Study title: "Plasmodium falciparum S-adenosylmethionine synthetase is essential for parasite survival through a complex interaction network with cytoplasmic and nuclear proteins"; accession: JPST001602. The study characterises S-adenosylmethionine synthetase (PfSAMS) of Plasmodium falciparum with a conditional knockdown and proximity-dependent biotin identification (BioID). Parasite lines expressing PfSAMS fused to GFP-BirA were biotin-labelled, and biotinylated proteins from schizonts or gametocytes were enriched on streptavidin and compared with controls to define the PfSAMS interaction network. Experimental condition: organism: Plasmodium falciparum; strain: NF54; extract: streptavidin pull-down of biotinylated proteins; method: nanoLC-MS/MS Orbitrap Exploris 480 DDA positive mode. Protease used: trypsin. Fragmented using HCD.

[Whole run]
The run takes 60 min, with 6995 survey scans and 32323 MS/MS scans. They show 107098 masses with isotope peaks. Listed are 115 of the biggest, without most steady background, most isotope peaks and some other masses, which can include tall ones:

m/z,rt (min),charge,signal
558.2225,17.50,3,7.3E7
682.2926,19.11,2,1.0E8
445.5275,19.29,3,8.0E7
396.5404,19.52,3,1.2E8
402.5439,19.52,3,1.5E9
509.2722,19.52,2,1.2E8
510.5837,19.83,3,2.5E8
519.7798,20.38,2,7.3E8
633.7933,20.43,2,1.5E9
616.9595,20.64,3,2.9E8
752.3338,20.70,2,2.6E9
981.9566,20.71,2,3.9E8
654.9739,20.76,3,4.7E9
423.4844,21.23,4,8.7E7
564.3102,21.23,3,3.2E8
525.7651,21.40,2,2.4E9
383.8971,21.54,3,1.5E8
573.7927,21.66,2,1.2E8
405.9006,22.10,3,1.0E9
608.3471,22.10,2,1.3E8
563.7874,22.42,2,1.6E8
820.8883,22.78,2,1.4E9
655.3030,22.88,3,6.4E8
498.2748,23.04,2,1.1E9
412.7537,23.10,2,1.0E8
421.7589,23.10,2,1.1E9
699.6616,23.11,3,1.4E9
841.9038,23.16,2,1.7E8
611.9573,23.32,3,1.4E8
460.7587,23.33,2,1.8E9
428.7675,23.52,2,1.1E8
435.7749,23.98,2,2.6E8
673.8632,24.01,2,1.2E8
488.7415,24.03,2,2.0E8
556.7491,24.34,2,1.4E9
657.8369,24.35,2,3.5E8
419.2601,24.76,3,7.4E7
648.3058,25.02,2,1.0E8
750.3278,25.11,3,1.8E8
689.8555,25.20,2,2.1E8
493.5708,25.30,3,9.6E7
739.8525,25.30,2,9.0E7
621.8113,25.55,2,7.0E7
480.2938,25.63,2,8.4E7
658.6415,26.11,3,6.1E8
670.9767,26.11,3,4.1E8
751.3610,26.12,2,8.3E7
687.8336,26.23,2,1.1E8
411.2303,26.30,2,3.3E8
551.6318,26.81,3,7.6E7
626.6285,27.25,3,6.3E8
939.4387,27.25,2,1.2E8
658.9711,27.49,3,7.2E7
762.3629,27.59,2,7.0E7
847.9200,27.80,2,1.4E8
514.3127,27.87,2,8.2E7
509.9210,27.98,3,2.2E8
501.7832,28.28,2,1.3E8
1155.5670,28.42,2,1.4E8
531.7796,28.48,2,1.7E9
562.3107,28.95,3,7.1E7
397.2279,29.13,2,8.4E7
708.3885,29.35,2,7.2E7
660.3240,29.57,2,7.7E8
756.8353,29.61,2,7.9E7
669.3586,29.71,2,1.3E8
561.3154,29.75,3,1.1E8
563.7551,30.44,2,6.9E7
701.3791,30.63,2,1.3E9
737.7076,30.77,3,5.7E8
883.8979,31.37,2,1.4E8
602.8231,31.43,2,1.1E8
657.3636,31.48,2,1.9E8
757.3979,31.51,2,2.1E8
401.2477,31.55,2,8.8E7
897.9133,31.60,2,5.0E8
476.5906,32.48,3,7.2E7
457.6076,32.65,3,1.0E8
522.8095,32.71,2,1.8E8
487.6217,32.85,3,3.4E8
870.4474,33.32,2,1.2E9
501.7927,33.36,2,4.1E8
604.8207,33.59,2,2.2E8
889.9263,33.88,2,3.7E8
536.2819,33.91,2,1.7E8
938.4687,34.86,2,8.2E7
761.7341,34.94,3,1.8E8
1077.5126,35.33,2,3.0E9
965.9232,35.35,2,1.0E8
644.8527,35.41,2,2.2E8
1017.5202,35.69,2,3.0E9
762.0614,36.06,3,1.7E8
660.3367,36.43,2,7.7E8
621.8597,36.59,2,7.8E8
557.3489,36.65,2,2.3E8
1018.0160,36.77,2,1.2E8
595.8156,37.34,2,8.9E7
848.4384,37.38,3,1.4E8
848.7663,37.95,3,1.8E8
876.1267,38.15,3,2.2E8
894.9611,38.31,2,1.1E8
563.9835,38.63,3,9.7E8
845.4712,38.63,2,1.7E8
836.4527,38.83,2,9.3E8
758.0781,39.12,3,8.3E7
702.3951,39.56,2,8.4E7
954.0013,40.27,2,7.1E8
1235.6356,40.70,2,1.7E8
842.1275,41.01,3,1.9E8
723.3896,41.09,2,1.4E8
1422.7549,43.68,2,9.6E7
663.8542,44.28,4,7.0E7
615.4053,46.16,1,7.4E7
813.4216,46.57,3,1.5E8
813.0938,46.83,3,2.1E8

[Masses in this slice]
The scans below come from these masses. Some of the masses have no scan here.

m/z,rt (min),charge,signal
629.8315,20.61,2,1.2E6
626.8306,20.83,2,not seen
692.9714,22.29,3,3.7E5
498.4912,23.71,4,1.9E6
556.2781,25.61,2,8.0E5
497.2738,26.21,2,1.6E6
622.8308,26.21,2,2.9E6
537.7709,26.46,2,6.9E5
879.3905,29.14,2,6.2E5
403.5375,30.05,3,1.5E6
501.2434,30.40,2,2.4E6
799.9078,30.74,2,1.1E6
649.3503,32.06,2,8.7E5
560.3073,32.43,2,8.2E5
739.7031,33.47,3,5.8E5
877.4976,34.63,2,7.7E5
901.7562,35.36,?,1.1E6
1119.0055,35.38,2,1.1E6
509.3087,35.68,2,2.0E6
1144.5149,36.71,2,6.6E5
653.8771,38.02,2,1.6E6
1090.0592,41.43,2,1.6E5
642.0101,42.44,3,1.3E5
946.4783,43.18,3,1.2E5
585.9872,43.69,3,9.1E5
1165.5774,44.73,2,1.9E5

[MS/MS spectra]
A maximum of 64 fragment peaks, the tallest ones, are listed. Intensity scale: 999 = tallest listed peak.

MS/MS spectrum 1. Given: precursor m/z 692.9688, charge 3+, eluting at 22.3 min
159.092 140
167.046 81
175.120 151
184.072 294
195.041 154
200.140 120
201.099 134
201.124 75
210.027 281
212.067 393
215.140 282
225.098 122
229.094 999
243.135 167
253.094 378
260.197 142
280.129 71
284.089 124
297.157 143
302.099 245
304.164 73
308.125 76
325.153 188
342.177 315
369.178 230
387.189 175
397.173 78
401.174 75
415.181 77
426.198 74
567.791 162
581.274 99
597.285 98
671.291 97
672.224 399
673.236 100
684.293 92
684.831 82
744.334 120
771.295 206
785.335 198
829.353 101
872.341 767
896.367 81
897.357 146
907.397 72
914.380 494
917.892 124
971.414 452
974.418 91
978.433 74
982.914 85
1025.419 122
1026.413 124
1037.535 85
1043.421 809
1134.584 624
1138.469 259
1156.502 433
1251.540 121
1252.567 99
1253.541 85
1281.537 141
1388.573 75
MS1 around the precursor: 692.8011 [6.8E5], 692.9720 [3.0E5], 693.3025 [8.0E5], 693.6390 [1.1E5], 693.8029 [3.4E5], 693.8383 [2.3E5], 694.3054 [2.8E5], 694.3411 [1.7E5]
Fragment ions: y1 175.120 | a2 215.140 | b2 243.135 | y2 304.164 | y3-17 401.174 | y4 581.274 | b6-18 671.291 | y5 744.334 | y13-17^2 829.353 | y6 907.397 | y14^2 917.892 | y7 978.433 | y8 1138.469 | y9 1251.540
ID: IEC[Carbamidomethyl]QGTHIC[Carbamidomethyl]AYYYNER (confidence 90%)

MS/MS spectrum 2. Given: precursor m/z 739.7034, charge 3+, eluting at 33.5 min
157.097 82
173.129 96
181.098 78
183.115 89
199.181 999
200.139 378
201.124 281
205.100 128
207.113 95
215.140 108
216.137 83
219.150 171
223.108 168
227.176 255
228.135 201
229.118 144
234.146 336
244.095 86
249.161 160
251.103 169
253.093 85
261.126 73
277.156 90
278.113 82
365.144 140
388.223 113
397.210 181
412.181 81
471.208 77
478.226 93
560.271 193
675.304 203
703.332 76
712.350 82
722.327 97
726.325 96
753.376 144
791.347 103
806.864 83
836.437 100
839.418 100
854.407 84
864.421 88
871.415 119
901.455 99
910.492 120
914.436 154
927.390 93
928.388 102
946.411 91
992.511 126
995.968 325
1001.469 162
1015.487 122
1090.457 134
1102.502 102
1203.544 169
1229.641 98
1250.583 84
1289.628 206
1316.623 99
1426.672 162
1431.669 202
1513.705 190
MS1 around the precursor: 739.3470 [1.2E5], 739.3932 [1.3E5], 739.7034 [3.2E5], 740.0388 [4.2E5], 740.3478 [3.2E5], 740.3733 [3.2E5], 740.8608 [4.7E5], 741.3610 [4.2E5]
Fragment ions: a2 199.181 | y2-18 216.137 | b2 227.176 | y2 234.146 | YSN internal 365.144 | y3 397.210 | y4 560.271 | y5 675.304 | y7 901.455 | b8-18 910.492 | y15^2 914.436 | y16^2 995.968 | b10 1203.544 | y10 1289.628 | b11 1316.623 | y11 1426.672 | y12 1513.705
ID: IIYSNISHC[Carbamidomethyl]DLLIDYYSK (confidence 99%)

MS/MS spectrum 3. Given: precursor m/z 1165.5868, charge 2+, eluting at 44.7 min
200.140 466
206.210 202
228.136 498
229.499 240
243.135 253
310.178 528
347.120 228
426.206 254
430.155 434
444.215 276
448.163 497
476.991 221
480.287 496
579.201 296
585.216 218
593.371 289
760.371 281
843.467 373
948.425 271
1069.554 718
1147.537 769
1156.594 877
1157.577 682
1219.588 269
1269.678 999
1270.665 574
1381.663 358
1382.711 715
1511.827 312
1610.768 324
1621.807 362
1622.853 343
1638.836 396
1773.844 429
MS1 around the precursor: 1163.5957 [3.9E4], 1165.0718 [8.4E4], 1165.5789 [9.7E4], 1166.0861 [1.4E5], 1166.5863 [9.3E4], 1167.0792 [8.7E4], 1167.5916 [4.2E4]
Fragment ions: y2 310.178 | b3-18 430.155 | b3 448.163 | y4 480.287 | b4 579.201 | y5 593.371 | y7 843.467 | b7 948.425 | y9 1069.554 | y10 1156.594 | y11 1269.678
ID: WTC[Carbamidomethyl]MIQQIISPESYLGIYK (confidence 99%)

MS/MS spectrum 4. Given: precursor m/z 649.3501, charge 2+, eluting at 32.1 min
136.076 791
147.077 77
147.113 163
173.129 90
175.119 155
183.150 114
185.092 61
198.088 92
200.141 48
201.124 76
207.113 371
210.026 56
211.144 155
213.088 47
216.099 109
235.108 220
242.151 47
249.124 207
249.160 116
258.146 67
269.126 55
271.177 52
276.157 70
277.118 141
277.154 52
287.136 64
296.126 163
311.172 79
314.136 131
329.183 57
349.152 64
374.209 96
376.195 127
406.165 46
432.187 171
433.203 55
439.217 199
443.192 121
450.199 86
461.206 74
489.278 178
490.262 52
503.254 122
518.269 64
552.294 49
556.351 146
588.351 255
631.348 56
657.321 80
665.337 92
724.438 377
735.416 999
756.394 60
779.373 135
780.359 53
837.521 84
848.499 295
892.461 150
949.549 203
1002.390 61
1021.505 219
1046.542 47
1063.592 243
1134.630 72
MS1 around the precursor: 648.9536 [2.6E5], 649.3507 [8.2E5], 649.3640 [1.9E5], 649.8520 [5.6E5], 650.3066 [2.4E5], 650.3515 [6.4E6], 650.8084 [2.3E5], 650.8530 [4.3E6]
Fragment ions: imm(Y) 136.076 | LS-28 internal 173.129 | y1 175.119 | NT-18 internal 198.088 | LS internal 201.124 | a2 207.113 | NT internal 216.099 | b2 235.108 | ANT-18 internal 269.126 | ANT internal 287.136 | NTI-18 internal 311.172 | NTI internal 329.183 | b3 349.152 | y3 376.195 | b4-18 432.187 | b4 450.199 | y4 489.278 | y5 588.351 | y6 735.416 | y7 848.499 | y8 949.549 | y9 1063.592 | y10 1134.630
ID: YANTIFVLSNR (confidence 99%)

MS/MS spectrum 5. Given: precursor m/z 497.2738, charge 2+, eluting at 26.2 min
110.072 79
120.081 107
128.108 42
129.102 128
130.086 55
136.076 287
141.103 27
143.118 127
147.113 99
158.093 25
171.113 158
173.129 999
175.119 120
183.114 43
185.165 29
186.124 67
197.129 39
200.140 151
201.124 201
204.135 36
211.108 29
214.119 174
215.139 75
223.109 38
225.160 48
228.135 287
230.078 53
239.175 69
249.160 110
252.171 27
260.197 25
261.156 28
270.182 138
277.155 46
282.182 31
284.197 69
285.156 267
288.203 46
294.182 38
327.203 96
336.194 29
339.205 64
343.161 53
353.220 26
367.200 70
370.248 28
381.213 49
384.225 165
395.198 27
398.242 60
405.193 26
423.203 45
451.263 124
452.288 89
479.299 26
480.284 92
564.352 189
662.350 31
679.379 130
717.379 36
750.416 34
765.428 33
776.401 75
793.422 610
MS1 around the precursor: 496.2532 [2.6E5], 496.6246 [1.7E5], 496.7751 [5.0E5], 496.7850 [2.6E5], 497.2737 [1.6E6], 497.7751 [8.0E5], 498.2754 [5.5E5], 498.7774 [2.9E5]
Fragment ions: imm(Y) 136.076 | y1-17 158.093 | a2 173.129 | y1 175.119 | b2-18 183.114 | IN-28 internal 200.140 | b2 201.124 | IN internal 228.135 | ND internal 230.078 | IY-28 internal 249.160 | IY internal 277.155 | y2 288.203 | IND internal 343.161 | y3 451.263 | y4 564.352 | y5-17 662.350 | y5 679.379 | y6-17 776.401 | y6 793.422
ID: SINDIYLR (confidence 99%)

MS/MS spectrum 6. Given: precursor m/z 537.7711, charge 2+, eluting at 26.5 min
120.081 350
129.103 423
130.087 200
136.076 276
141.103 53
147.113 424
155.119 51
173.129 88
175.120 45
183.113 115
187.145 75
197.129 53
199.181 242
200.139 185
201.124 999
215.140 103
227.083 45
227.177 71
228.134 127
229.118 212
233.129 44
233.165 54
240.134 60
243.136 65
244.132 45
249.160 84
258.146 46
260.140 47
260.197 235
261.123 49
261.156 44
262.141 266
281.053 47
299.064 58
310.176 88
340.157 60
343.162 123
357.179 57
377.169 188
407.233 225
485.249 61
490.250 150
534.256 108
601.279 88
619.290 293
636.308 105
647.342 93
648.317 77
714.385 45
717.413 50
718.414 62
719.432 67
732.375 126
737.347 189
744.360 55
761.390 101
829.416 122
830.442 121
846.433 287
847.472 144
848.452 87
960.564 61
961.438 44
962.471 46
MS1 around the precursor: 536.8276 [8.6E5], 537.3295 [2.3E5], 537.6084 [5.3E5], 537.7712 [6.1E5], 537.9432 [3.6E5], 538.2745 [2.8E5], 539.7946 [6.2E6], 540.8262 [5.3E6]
Fragment ions: y1-18 129.103 | y1-17 130.087 | y1 147.113 | a2 201.124 | b2 229.118 | y2-18 244.132 | y2 262.141 | b3 343.162 | NIE internal 357.179 | y3 377.169 | y4 490.250 | y5-18 601.279 | y5 619.290 | y6 732.375 | y7 846.433
ID: DLNIEIDDK (confidence 99%)

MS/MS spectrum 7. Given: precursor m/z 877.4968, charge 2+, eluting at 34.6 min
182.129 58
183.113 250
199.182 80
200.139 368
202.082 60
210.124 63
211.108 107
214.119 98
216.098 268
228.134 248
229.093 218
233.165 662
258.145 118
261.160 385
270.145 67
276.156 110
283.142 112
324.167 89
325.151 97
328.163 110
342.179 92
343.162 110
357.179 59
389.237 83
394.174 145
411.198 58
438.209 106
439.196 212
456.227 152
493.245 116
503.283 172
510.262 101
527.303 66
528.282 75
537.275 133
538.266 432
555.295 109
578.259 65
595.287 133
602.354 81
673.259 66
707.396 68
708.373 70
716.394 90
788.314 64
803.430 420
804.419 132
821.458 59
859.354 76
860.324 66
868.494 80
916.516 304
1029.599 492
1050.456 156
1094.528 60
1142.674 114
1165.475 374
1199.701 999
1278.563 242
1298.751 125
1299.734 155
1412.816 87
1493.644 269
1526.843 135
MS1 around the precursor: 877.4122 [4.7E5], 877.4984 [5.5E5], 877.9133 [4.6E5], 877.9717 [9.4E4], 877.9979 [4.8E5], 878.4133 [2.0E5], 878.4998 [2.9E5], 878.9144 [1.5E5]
Fragment ions: a2 200.139 | SN internal 202.082 | b2-18 210.124 | b2-17 211.108 | VN internal 214.119 | b2 228.134 | NN internal 229.093 | y2-18 258.145 | y2 276.156 | b3-18 324.167 | b3-17 325.151 | VNN internal 328.163 | b3 342.179 | NLE internal 357.179 | y3 389.237 | b4-18 438.209 | b4-17 439.196 | b4 456.227 | y4 503.283 | b5-18 537.275 | b5-17 538.266 | b5 555.295 | b6-17 595.287 | y5 602.354 | b7-18 707.396 | b7-17 708.373 | y6 716.394 | y7 803.430 | b8-17 821.458 | precursor-18^2 868.494 | y8 916.516 | y9 1029.599 | y10 1142.674 | y11 1199.701 | y12 1298.751 | y13 1412.816 | y14 1526.843
ID: QVNNVGILISNVNLEK (confidence 99%)

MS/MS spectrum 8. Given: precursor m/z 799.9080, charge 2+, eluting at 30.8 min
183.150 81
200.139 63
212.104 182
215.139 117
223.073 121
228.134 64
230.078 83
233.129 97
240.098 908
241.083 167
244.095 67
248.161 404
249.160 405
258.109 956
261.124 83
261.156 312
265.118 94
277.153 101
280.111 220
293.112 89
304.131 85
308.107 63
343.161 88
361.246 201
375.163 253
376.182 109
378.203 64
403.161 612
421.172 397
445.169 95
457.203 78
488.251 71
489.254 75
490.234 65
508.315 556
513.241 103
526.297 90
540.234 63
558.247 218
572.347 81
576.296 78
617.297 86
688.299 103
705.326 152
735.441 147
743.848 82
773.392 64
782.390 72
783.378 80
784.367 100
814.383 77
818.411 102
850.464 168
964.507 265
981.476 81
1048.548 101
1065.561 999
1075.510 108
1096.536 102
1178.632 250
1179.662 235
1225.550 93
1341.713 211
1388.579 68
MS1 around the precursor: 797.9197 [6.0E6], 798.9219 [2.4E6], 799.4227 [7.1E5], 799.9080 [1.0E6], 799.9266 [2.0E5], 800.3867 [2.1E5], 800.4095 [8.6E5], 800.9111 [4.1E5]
Fragment ions: NI-28 internal 200.139 | IT internal 215.139 | NI internal 228.134 | ND internal 230.078 | b2-18 240.098 | b2-17 241.083 | y2 248.161 | YI-28 internal 249.160 | b2 258.109 | YI internal 277.153 | DNI internal 343.161 | y3 361.246 | YIT internal 378.203 | b3-18 403.161 | b3 421.172 | TNDN internal 445.169 | NDNI internal 457.203 | DNIF internal 490.234 | y4 508.315 | b5-18 617.297 | y6 735.441 | y7 850.464 | y8 964.507 | y9 1065.561 | y10 1178.632 | y11 1341.713
ID: EQYITNDNIFITK (confidence 99%)

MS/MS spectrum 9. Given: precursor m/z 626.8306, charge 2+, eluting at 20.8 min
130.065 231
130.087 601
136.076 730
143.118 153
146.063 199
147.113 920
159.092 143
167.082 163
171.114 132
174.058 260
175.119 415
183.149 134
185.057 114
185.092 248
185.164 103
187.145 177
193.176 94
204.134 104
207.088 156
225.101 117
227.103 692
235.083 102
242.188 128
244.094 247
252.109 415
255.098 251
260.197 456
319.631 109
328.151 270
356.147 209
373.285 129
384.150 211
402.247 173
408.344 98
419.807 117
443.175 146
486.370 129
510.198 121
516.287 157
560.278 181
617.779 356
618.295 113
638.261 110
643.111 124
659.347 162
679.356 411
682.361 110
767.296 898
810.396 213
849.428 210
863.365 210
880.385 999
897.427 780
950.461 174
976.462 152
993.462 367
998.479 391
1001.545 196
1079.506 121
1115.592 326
Fragment ions: y1-17 130.087 | y1 147.113 | b2-17 235.083 | y2-18 242.188 | b2 252.109 | y2 260.197 | b5^2 319.631 | y3 373.285 | b6^2 384.150 | y4 486.370 | b4 510.198 | b5 638.261 | b6 767.296 | b7-17 863.365 | b7 880.385 | b8 993.462 | y8 1001.545 | y9 1115.592
ID: HNEEQEIIIK (confidence 99%)

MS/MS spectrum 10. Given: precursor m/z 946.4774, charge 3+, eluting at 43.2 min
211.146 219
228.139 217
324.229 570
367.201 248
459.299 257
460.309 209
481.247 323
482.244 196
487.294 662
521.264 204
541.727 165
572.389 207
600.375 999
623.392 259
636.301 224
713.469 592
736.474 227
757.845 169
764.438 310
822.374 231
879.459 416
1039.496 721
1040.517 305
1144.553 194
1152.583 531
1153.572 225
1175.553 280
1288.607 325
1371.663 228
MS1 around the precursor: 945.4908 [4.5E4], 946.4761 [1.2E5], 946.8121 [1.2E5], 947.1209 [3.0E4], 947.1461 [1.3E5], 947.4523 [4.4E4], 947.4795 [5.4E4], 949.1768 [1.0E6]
Fragment ions: y3 367.201 | y4 481.247 | b12-17^2 636.301 | y7 764.438 | y8 879.459 | y9 1039.496 | y10 1152.583 | b12 1288.607
ID: ETKPAFGAEEDIIGNLLC[Carbamidomethyl]N[Deamidated]GIINYGK (confidence 90%)

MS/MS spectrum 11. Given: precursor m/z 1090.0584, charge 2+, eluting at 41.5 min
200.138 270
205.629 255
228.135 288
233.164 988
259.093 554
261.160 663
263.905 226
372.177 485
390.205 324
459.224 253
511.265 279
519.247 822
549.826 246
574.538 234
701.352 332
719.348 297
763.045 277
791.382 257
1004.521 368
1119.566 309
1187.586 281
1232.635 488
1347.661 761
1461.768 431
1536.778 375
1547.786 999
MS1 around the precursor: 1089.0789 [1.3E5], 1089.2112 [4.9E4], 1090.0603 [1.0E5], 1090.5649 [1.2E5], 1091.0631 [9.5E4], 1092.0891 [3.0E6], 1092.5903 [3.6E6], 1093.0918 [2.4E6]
Fragment ions: a2 233.164 | EE internal 259.093 | b2 261.160 | LEE internal 372.177 | b3 390.205 | b4 519.247 | b6-18 701.352 | b6 719.348 | y9 1004.521 | y10 1119.566 | y11 1232.635 | y12 1347.661 | y14 1547.786
ID: FLEEISIDIDVNSESDLLK (confidence 99%)

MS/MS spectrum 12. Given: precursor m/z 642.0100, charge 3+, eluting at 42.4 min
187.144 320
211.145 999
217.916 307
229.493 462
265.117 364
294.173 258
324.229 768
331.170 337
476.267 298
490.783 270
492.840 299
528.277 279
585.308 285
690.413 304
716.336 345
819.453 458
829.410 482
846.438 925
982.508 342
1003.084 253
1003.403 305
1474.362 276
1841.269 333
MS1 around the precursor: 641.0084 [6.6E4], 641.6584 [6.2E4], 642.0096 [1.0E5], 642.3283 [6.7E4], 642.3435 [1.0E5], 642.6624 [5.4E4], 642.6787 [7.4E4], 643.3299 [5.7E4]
Fragment ions: y4 476.267 | b5 585.308 | y6 690.413 | b6 716.336 | y7 819.453 | b7 829.410 | y8 982.508
ID: NKNDIMLLYETITDIK (confidence 90%)

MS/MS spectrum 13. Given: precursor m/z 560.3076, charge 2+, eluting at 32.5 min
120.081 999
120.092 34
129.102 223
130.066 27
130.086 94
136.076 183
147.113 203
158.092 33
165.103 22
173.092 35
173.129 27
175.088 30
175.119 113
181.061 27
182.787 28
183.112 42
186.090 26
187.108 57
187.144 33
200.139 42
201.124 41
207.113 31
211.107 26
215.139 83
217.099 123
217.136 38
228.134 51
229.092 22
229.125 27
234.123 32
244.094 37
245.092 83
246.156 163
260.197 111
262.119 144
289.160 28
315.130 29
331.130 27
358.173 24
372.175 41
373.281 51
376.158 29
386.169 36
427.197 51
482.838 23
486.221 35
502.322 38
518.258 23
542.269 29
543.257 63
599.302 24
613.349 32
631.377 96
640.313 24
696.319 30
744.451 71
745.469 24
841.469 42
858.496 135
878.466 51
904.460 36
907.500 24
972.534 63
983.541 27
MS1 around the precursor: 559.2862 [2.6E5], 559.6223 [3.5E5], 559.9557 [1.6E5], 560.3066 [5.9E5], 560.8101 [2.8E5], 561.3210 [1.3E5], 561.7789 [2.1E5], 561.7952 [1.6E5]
Fragment ions: imm(F) 120.081 | y1-18 129.102 | y1-17 130.086 | y1 147.113 | NL-28 internal 200.139 | NL internal 228.134 | NN internal 229.092 | a2 234.123 | b2-17 245.092 | y2 260.197 | b2 262.119 | LEE internal 372.175 | y3 373.281 | b3 376.158 | NLEE internal 486.221 | y4 502.322 | y5-18 613.349 | y5 631.377 | y6 744.451 | y7-17 841.469 | y7 858.496 | y8 972.534
ID: FNNLEELIK (confidence 99%)

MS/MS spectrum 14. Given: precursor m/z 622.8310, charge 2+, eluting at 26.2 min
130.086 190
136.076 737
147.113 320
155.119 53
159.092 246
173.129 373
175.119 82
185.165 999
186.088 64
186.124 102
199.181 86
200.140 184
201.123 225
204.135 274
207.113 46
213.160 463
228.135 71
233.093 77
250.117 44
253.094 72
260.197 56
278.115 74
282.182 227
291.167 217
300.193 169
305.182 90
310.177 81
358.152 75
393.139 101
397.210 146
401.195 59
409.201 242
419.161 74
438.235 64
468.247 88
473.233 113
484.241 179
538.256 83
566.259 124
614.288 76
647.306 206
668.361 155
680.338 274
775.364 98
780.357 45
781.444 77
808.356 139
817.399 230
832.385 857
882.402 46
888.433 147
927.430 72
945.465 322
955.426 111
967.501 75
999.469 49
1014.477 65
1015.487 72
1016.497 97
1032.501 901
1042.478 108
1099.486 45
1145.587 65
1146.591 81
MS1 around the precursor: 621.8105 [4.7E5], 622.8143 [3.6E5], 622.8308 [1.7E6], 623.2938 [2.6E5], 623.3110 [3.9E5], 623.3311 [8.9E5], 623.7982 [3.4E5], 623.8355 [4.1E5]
Fragment ions: y1-17 130.086 | imm(Y) 136.076 | y1 147.113 | LS-28 internal 173.129 | a2 185.165 | GQ internal 186.088 | LS internal 201.123 | b2 213.160 | b3-18 282.182 | b3 300.193 | y2 310.177 | y3 397.210 | y4 484.241 | y5 647.306 | y6 775.364 | y7 832.385 | y8 945.465 | y9 1032.501 | y10 1145.587 | y10 M+1 1146.591
ID: VLSIGQYSSYK (confidence 99%)

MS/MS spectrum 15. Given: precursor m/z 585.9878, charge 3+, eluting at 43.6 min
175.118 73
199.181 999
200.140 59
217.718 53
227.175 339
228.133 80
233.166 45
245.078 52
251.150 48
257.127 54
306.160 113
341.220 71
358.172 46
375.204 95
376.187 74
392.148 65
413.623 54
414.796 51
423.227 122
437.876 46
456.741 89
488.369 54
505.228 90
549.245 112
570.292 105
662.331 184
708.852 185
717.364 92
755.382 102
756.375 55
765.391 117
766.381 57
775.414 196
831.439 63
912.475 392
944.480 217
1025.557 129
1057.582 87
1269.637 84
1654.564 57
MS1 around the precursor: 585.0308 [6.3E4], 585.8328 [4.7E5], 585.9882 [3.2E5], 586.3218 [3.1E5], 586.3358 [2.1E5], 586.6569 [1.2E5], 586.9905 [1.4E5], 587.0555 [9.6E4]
Fragment ions: y1 175.118 | a2 199.181 | LN-28 internal 200.140 | b2 227.175 | LN internal 228.133 | DE internal 245.078 | IH internal 251.150 | y2 306.160 | IFD internal 376.187 | FDE internal 392.148 | y7^2 456.741 | IFDE internal 505.228 | y4 549.245 | y5 662.331 | y11^2 708.852 | y12^2 765.391 | y6 775.414 | y7 912.475 | y8 1025.557 | y10 1269.637
ID: LIIFDEIHLLNEMR (confidence 99%)
Probably mixed in: ILNLFFFEK (2+), giving b3 341.220 | y3 423.227 | y4 570.292 | y5 717.364

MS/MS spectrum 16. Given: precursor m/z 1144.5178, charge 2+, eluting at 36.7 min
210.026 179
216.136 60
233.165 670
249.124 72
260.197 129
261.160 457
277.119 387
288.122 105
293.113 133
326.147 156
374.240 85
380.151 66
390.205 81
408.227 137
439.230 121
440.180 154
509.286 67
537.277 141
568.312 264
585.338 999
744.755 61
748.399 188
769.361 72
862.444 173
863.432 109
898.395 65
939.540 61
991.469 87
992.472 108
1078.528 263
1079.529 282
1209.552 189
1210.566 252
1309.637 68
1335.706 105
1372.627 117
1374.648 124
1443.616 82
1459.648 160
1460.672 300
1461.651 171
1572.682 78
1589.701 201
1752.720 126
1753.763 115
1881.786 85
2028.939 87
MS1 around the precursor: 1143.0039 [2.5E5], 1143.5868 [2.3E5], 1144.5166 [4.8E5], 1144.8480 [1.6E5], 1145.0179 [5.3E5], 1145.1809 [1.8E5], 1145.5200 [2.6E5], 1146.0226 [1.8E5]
Fragment ions: a2 233.165 | FE-28 internal 249.124 | y2 260.197 | b2 261.160 | FE internal 277.119 | EY internal 293.113 | PNN internal 326.147 | y3 374.240 | IFE internal 390.205 | b3 408.227 | PNNL internal 439.230 | FEY internal 440.180 | b4 537.277 | y5-17 568.312 | y5 585.338 | y6 748.399 | y7 862.444 | b7-18 898.395 | y8 991.469 | y8 M+1 992.472 | y9 1078.528 | y9 M+1 1079.529 | y10 1209.552 | y10 M+1 1210.566 | y11 1372.627 | y12 1459.648
ID: FIFEYESYMSENYPNNLK (confidence 99%)

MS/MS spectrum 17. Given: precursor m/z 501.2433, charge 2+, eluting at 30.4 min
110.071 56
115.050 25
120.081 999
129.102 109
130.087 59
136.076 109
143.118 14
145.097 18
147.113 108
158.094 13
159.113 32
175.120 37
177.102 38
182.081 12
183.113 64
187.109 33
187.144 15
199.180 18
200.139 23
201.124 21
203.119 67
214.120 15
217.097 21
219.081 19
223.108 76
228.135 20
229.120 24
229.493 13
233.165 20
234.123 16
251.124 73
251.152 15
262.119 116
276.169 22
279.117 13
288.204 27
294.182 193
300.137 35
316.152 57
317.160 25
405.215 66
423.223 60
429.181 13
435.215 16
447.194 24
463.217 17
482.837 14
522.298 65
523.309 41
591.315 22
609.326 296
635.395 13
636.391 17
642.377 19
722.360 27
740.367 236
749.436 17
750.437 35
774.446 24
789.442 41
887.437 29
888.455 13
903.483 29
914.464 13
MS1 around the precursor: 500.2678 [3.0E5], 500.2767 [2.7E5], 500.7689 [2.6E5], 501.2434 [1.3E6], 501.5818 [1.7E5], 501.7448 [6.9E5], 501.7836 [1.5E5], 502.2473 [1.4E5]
Fragment ions: b2 115.050 | imm(F) 120.081 | y1-18 129.102 | y1-17 130.087 | y1 147.113 | SV-28 internal 159.113 | SV internal 187.109 | VE-28 internal 201.124 | MS internal 219.081 | VE internal 229.120 | a3 234.123 | FM-28 internal 251.124 | b3 262.119 | y2-18 276.169 | FM internal 279.117 | y2 294.182 | SVE internal 316.152 | y3-18 405.215 | y3 423.223 | y7-18^2 435.215 | MSVE internal 447.194 | SVEF internal 463.217 | y4 522.298 | y5-18 591.315 | y5 609.326 | y6-18 722.360 | y6 740.367 | y7 887.437
ID: GGFMSVEFK (confidence 99%)

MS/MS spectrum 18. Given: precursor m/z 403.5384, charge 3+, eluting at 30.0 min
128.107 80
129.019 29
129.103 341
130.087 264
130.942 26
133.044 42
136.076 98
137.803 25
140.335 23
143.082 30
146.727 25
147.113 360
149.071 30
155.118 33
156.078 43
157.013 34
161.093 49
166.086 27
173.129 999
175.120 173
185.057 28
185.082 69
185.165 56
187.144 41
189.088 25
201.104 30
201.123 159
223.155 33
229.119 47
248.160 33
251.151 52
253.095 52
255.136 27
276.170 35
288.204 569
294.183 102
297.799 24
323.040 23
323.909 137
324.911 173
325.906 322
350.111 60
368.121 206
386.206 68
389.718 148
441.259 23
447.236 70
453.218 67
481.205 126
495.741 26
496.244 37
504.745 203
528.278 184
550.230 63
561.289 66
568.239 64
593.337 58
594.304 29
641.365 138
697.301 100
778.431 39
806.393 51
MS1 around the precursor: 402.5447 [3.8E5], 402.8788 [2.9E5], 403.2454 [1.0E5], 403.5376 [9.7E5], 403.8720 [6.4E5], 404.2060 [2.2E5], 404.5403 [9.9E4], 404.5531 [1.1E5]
Fragment ions: y1-18 129.103 | y1-17 130.087 | y1 147.113 | a2 173.129 | b2 201.123 | HI-28 internal 223.155 | LD internal 229.119 | HI internal 251.151 | DH internal 253.095 | y2-18 276.170 | y2 294.183 | DDH internal 368.121 | y6^2 389.718 | y7^2 447.236 | LDDH internal 481.205 | y8-18^2 495.741 | y8^2 504.745 | y4 528.278 | b5-18 550.230 | y9^2 561.289 | b5 568.239 | y5 641.365 | y6 778.431
ID: SLDDHISFFK (confidence 99%)

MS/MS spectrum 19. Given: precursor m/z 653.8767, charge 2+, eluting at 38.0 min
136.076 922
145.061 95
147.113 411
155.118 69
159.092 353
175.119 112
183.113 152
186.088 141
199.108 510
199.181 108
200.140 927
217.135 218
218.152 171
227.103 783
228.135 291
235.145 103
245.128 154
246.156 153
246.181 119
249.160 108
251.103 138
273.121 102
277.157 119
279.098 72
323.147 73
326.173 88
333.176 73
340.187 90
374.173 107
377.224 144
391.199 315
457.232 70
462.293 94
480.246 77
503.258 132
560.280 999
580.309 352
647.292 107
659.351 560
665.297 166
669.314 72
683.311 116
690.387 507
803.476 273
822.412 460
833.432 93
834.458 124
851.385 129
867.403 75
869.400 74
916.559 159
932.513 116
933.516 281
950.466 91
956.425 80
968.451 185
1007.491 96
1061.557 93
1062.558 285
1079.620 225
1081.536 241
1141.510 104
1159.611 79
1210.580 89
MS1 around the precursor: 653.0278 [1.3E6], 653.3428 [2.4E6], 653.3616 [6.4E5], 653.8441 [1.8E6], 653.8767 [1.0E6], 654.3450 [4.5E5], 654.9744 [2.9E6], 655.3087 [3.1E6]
Fragment ions: imm(Y) 136.076 | y1 147.113 | a2 200.140 | b2 228.135 | b3-17 374.173 | b3 391.199 | y4 462.293 | y6 690.387 | y7 803.476 | y8 916.559 | y9 1079.620
ID: NLYILPMTTIK (confidence 99%)

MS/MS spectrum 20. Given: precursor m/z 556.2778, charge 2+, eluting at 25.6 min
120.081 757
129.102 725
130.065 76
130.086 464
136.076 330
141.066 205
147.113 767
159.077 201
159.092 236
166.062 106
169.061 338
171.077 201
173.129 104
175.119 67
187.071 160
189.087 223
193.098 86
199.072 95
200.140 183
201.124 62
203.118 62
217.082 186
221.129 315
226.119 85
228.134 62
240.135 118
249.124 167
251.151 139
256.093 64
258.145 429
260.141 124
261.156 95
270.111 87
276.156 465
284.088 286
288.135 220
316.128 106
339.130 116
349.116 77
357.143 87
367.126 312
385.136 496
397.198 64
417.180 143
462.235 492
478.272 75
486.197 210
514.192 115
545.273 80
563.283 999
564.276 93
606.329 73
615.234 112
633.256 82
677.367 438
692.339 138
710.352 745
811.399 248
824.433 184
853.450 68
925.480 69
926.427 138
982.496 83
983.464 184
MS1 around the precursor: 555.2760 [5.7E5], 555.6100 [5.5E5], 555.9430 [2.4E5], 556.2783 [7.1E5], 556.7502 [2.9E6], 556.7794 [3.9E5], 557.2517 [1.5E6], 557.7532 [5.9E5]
Fragment ions: imm(F) 120.081 | y1-18 129.102 | y1-17 130.086 | y1 147.113 | a2 159.077 | b2-18 169.061 | b2 187.071 | b3-18 270.111 | b4-18 417.180 | y4 478.272 | y5 606.329 | y6 677.367 | y7 824.433 | y8 925.480
ID: ADTFAQSMIK (confidence 99%)
Probably mixed in: EGDTFTWEK (2+), giving y2 276.156 | y3 462.235 | y4 563.283 | y5 710.352 | y6 811.399 | y7 926.427

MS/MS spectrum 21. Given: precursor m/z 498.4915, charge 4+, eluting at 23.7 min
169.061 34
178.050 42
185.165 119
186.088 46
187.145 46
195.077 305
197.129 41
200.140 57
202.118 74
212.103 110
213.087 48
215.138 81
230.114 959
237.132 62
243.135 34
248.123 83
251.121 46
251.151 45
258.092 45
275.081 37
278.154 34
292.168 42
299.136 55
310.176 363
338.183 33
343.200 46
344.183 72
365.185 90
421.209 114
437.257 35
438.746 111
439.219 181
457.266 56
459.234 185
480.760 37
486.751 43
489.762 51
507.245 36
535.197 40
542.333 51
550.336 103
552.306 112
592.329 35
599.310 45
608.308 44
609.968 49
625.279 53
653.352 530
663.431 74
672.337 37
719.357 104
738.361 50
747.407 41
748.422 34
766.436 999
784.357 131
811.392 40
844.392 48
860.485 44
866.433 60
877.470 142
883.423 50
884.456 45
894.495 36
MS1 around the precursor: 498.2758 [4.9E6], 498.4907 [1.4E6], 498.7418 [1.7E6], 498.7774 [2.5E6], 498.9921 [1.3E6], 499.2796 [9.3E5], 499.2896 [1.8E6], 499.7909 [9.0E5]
Fragment ions: y2 278.154 | y3 365.185 | y8^2 486.751 | b4 535.197 | y15^3 609.968 | y11^2 672.337 | y7 844.392
ID: YPC[Carbamidomethyl]NIEEIKDHNISMK (confidence 90%)
Probably mixed in: TQITIEYK (2+), giving b2 230.114 | y2 310.176 | b3 343.200 | y3 439.219 | y4 552.306 | y5 653.352 | y6 766.436 | y7 894.495

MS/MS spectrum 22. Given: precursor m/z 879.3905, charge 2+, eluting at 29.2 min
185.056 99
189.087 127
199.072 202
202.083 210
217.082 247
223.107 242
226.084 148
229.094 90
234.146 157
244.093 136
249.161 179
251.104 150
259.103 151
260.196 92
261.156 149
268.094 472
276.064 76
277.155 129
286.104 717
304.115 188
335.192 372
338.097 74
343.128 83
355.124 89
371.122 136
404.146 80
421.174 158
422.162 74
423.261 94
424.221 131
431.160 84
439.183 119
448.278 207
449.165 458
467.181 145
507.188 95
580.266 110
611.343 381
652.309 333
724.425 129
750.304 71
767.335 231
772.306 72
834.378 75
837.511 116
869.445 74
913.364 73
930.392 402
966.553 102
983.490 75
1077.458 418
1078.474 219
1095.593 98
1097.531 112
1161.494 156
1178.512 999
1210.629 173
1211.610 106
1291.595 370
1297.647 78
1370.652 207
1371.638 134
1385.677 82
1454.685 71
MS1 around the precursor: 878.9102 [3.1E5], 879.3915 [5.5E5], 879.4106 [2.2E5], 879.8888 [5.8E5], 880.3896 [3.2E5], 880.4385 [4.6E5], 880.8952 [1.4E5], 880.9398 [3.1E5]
Fragment ions: a2 189.087 | b2-18 199.072 | b2 217.082 | SY-28 internal 223.107 | NN internal 229.094 | YI-28 internal 249.161 | SY internal 251.104 | y2 261.156 | YI internal 277.155 | b3-18 286.104 | b3 304.115 | y3 424.221 | a4 439.183 | b4-18 449.165 | b4 467.181 | YDNN internal 507.188 | b5 580.266 | y5 652.309 | y6-17 750.304 | y6 767.335 | y7-17 913.364 | y7 930.392 | y8 1077.458 | y9-17 1161.494 | y9 1178.512 | y10 1291.595 | y11 1454.685
ID: DTSYITFYDNNYNK (confidence 99%)
Probably mixed in: SNGEC[Carbamidomethyl]DEELIYITSK (2+), giving b2 202.083 | y2 234.146 | b3 259.103 | y3 335.192 | y4 448.278 | y5 611.343 | y6 724.425 | y7 837.511 | y8 966.553 | y9 1095.593 | y10 1210.629 | y11 1370.652

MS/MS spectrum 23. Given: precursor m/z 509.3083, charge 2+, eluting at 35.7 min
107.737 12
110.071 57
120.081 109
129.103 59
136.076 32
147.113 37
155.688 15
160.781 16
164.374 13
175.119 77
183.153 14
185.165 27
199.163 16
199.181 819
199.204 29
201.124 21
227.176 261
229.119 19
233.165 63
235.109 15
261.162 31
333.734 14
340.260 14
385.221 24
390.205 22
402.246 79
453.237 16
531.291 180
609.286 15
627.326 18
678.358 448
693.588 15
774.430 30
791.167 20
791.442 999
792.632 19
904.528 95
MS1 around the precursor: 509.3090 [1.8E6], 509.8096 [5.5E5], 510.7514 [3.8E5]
Fragment ions: imm(F) 120.081 | y1 175.119 | a2 199.181 | b2 227.176 | LF-28 internal 233.165 | LF internal 261.162 | b3 340.260 | y3-17 385.221 | LFE internal 390.205 | y3 402.246 | y4 531.291 | y5 678.358 | y6 791.442 | y7 904.528
ID: LILFENLR (confidence 99%)

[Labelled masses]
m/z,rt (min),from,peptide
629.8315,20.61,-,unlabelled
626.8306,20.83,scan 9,HNEEQEIIIK
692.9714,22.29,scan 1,IEC[Carbamidomethyl]QGTHIC[Carbamidomethyl]AYYYNER
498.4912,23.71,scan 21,YPC[Carbamidomethyl]NIEEIKDHNISMK
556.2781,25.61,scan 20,ADTFAQSMIK
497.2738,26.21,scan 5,SINDIYLR
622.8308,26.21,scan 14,VLSIGQYSSYK
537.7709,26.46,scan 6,DLNIEIDDK
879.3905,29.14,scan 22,DTSYITFYDNNYNK
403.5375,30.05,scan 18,SLDDHISFFK
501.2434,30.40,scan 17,GGFMSVEFK
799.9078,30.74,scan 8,EQYITNDNIFITK
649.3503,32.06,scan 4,YANTIFVLSNR
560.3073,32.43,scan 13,FNNLEELIK
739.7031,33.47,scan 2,IIYSNISHC[Carbamidomethyl]DLLIDYYSK
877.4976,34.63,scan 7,QVNNVGILISNVNLEK
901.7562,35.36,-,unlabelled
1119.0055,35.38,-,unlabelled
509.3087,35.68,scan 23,LILFENLR
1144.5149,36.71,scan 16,FIFEYESYMSENYPNNLK
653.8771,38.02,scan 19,NLYILPMTTIK
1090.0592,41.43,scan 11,FLEEISIDIDVNSESDLLK
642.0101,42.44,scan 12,NKNDIMLLYETITDIK
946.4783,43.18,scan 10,ETKPAFGAEEDIIGNLLC[Carbamidomethyl]N[Deamidated]GIINYGK
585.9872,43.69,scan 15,LIIFDEIHLLNEMR
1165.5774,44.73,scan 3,WTC[Carbamidomethyl]MIQQIISPESYLGIYK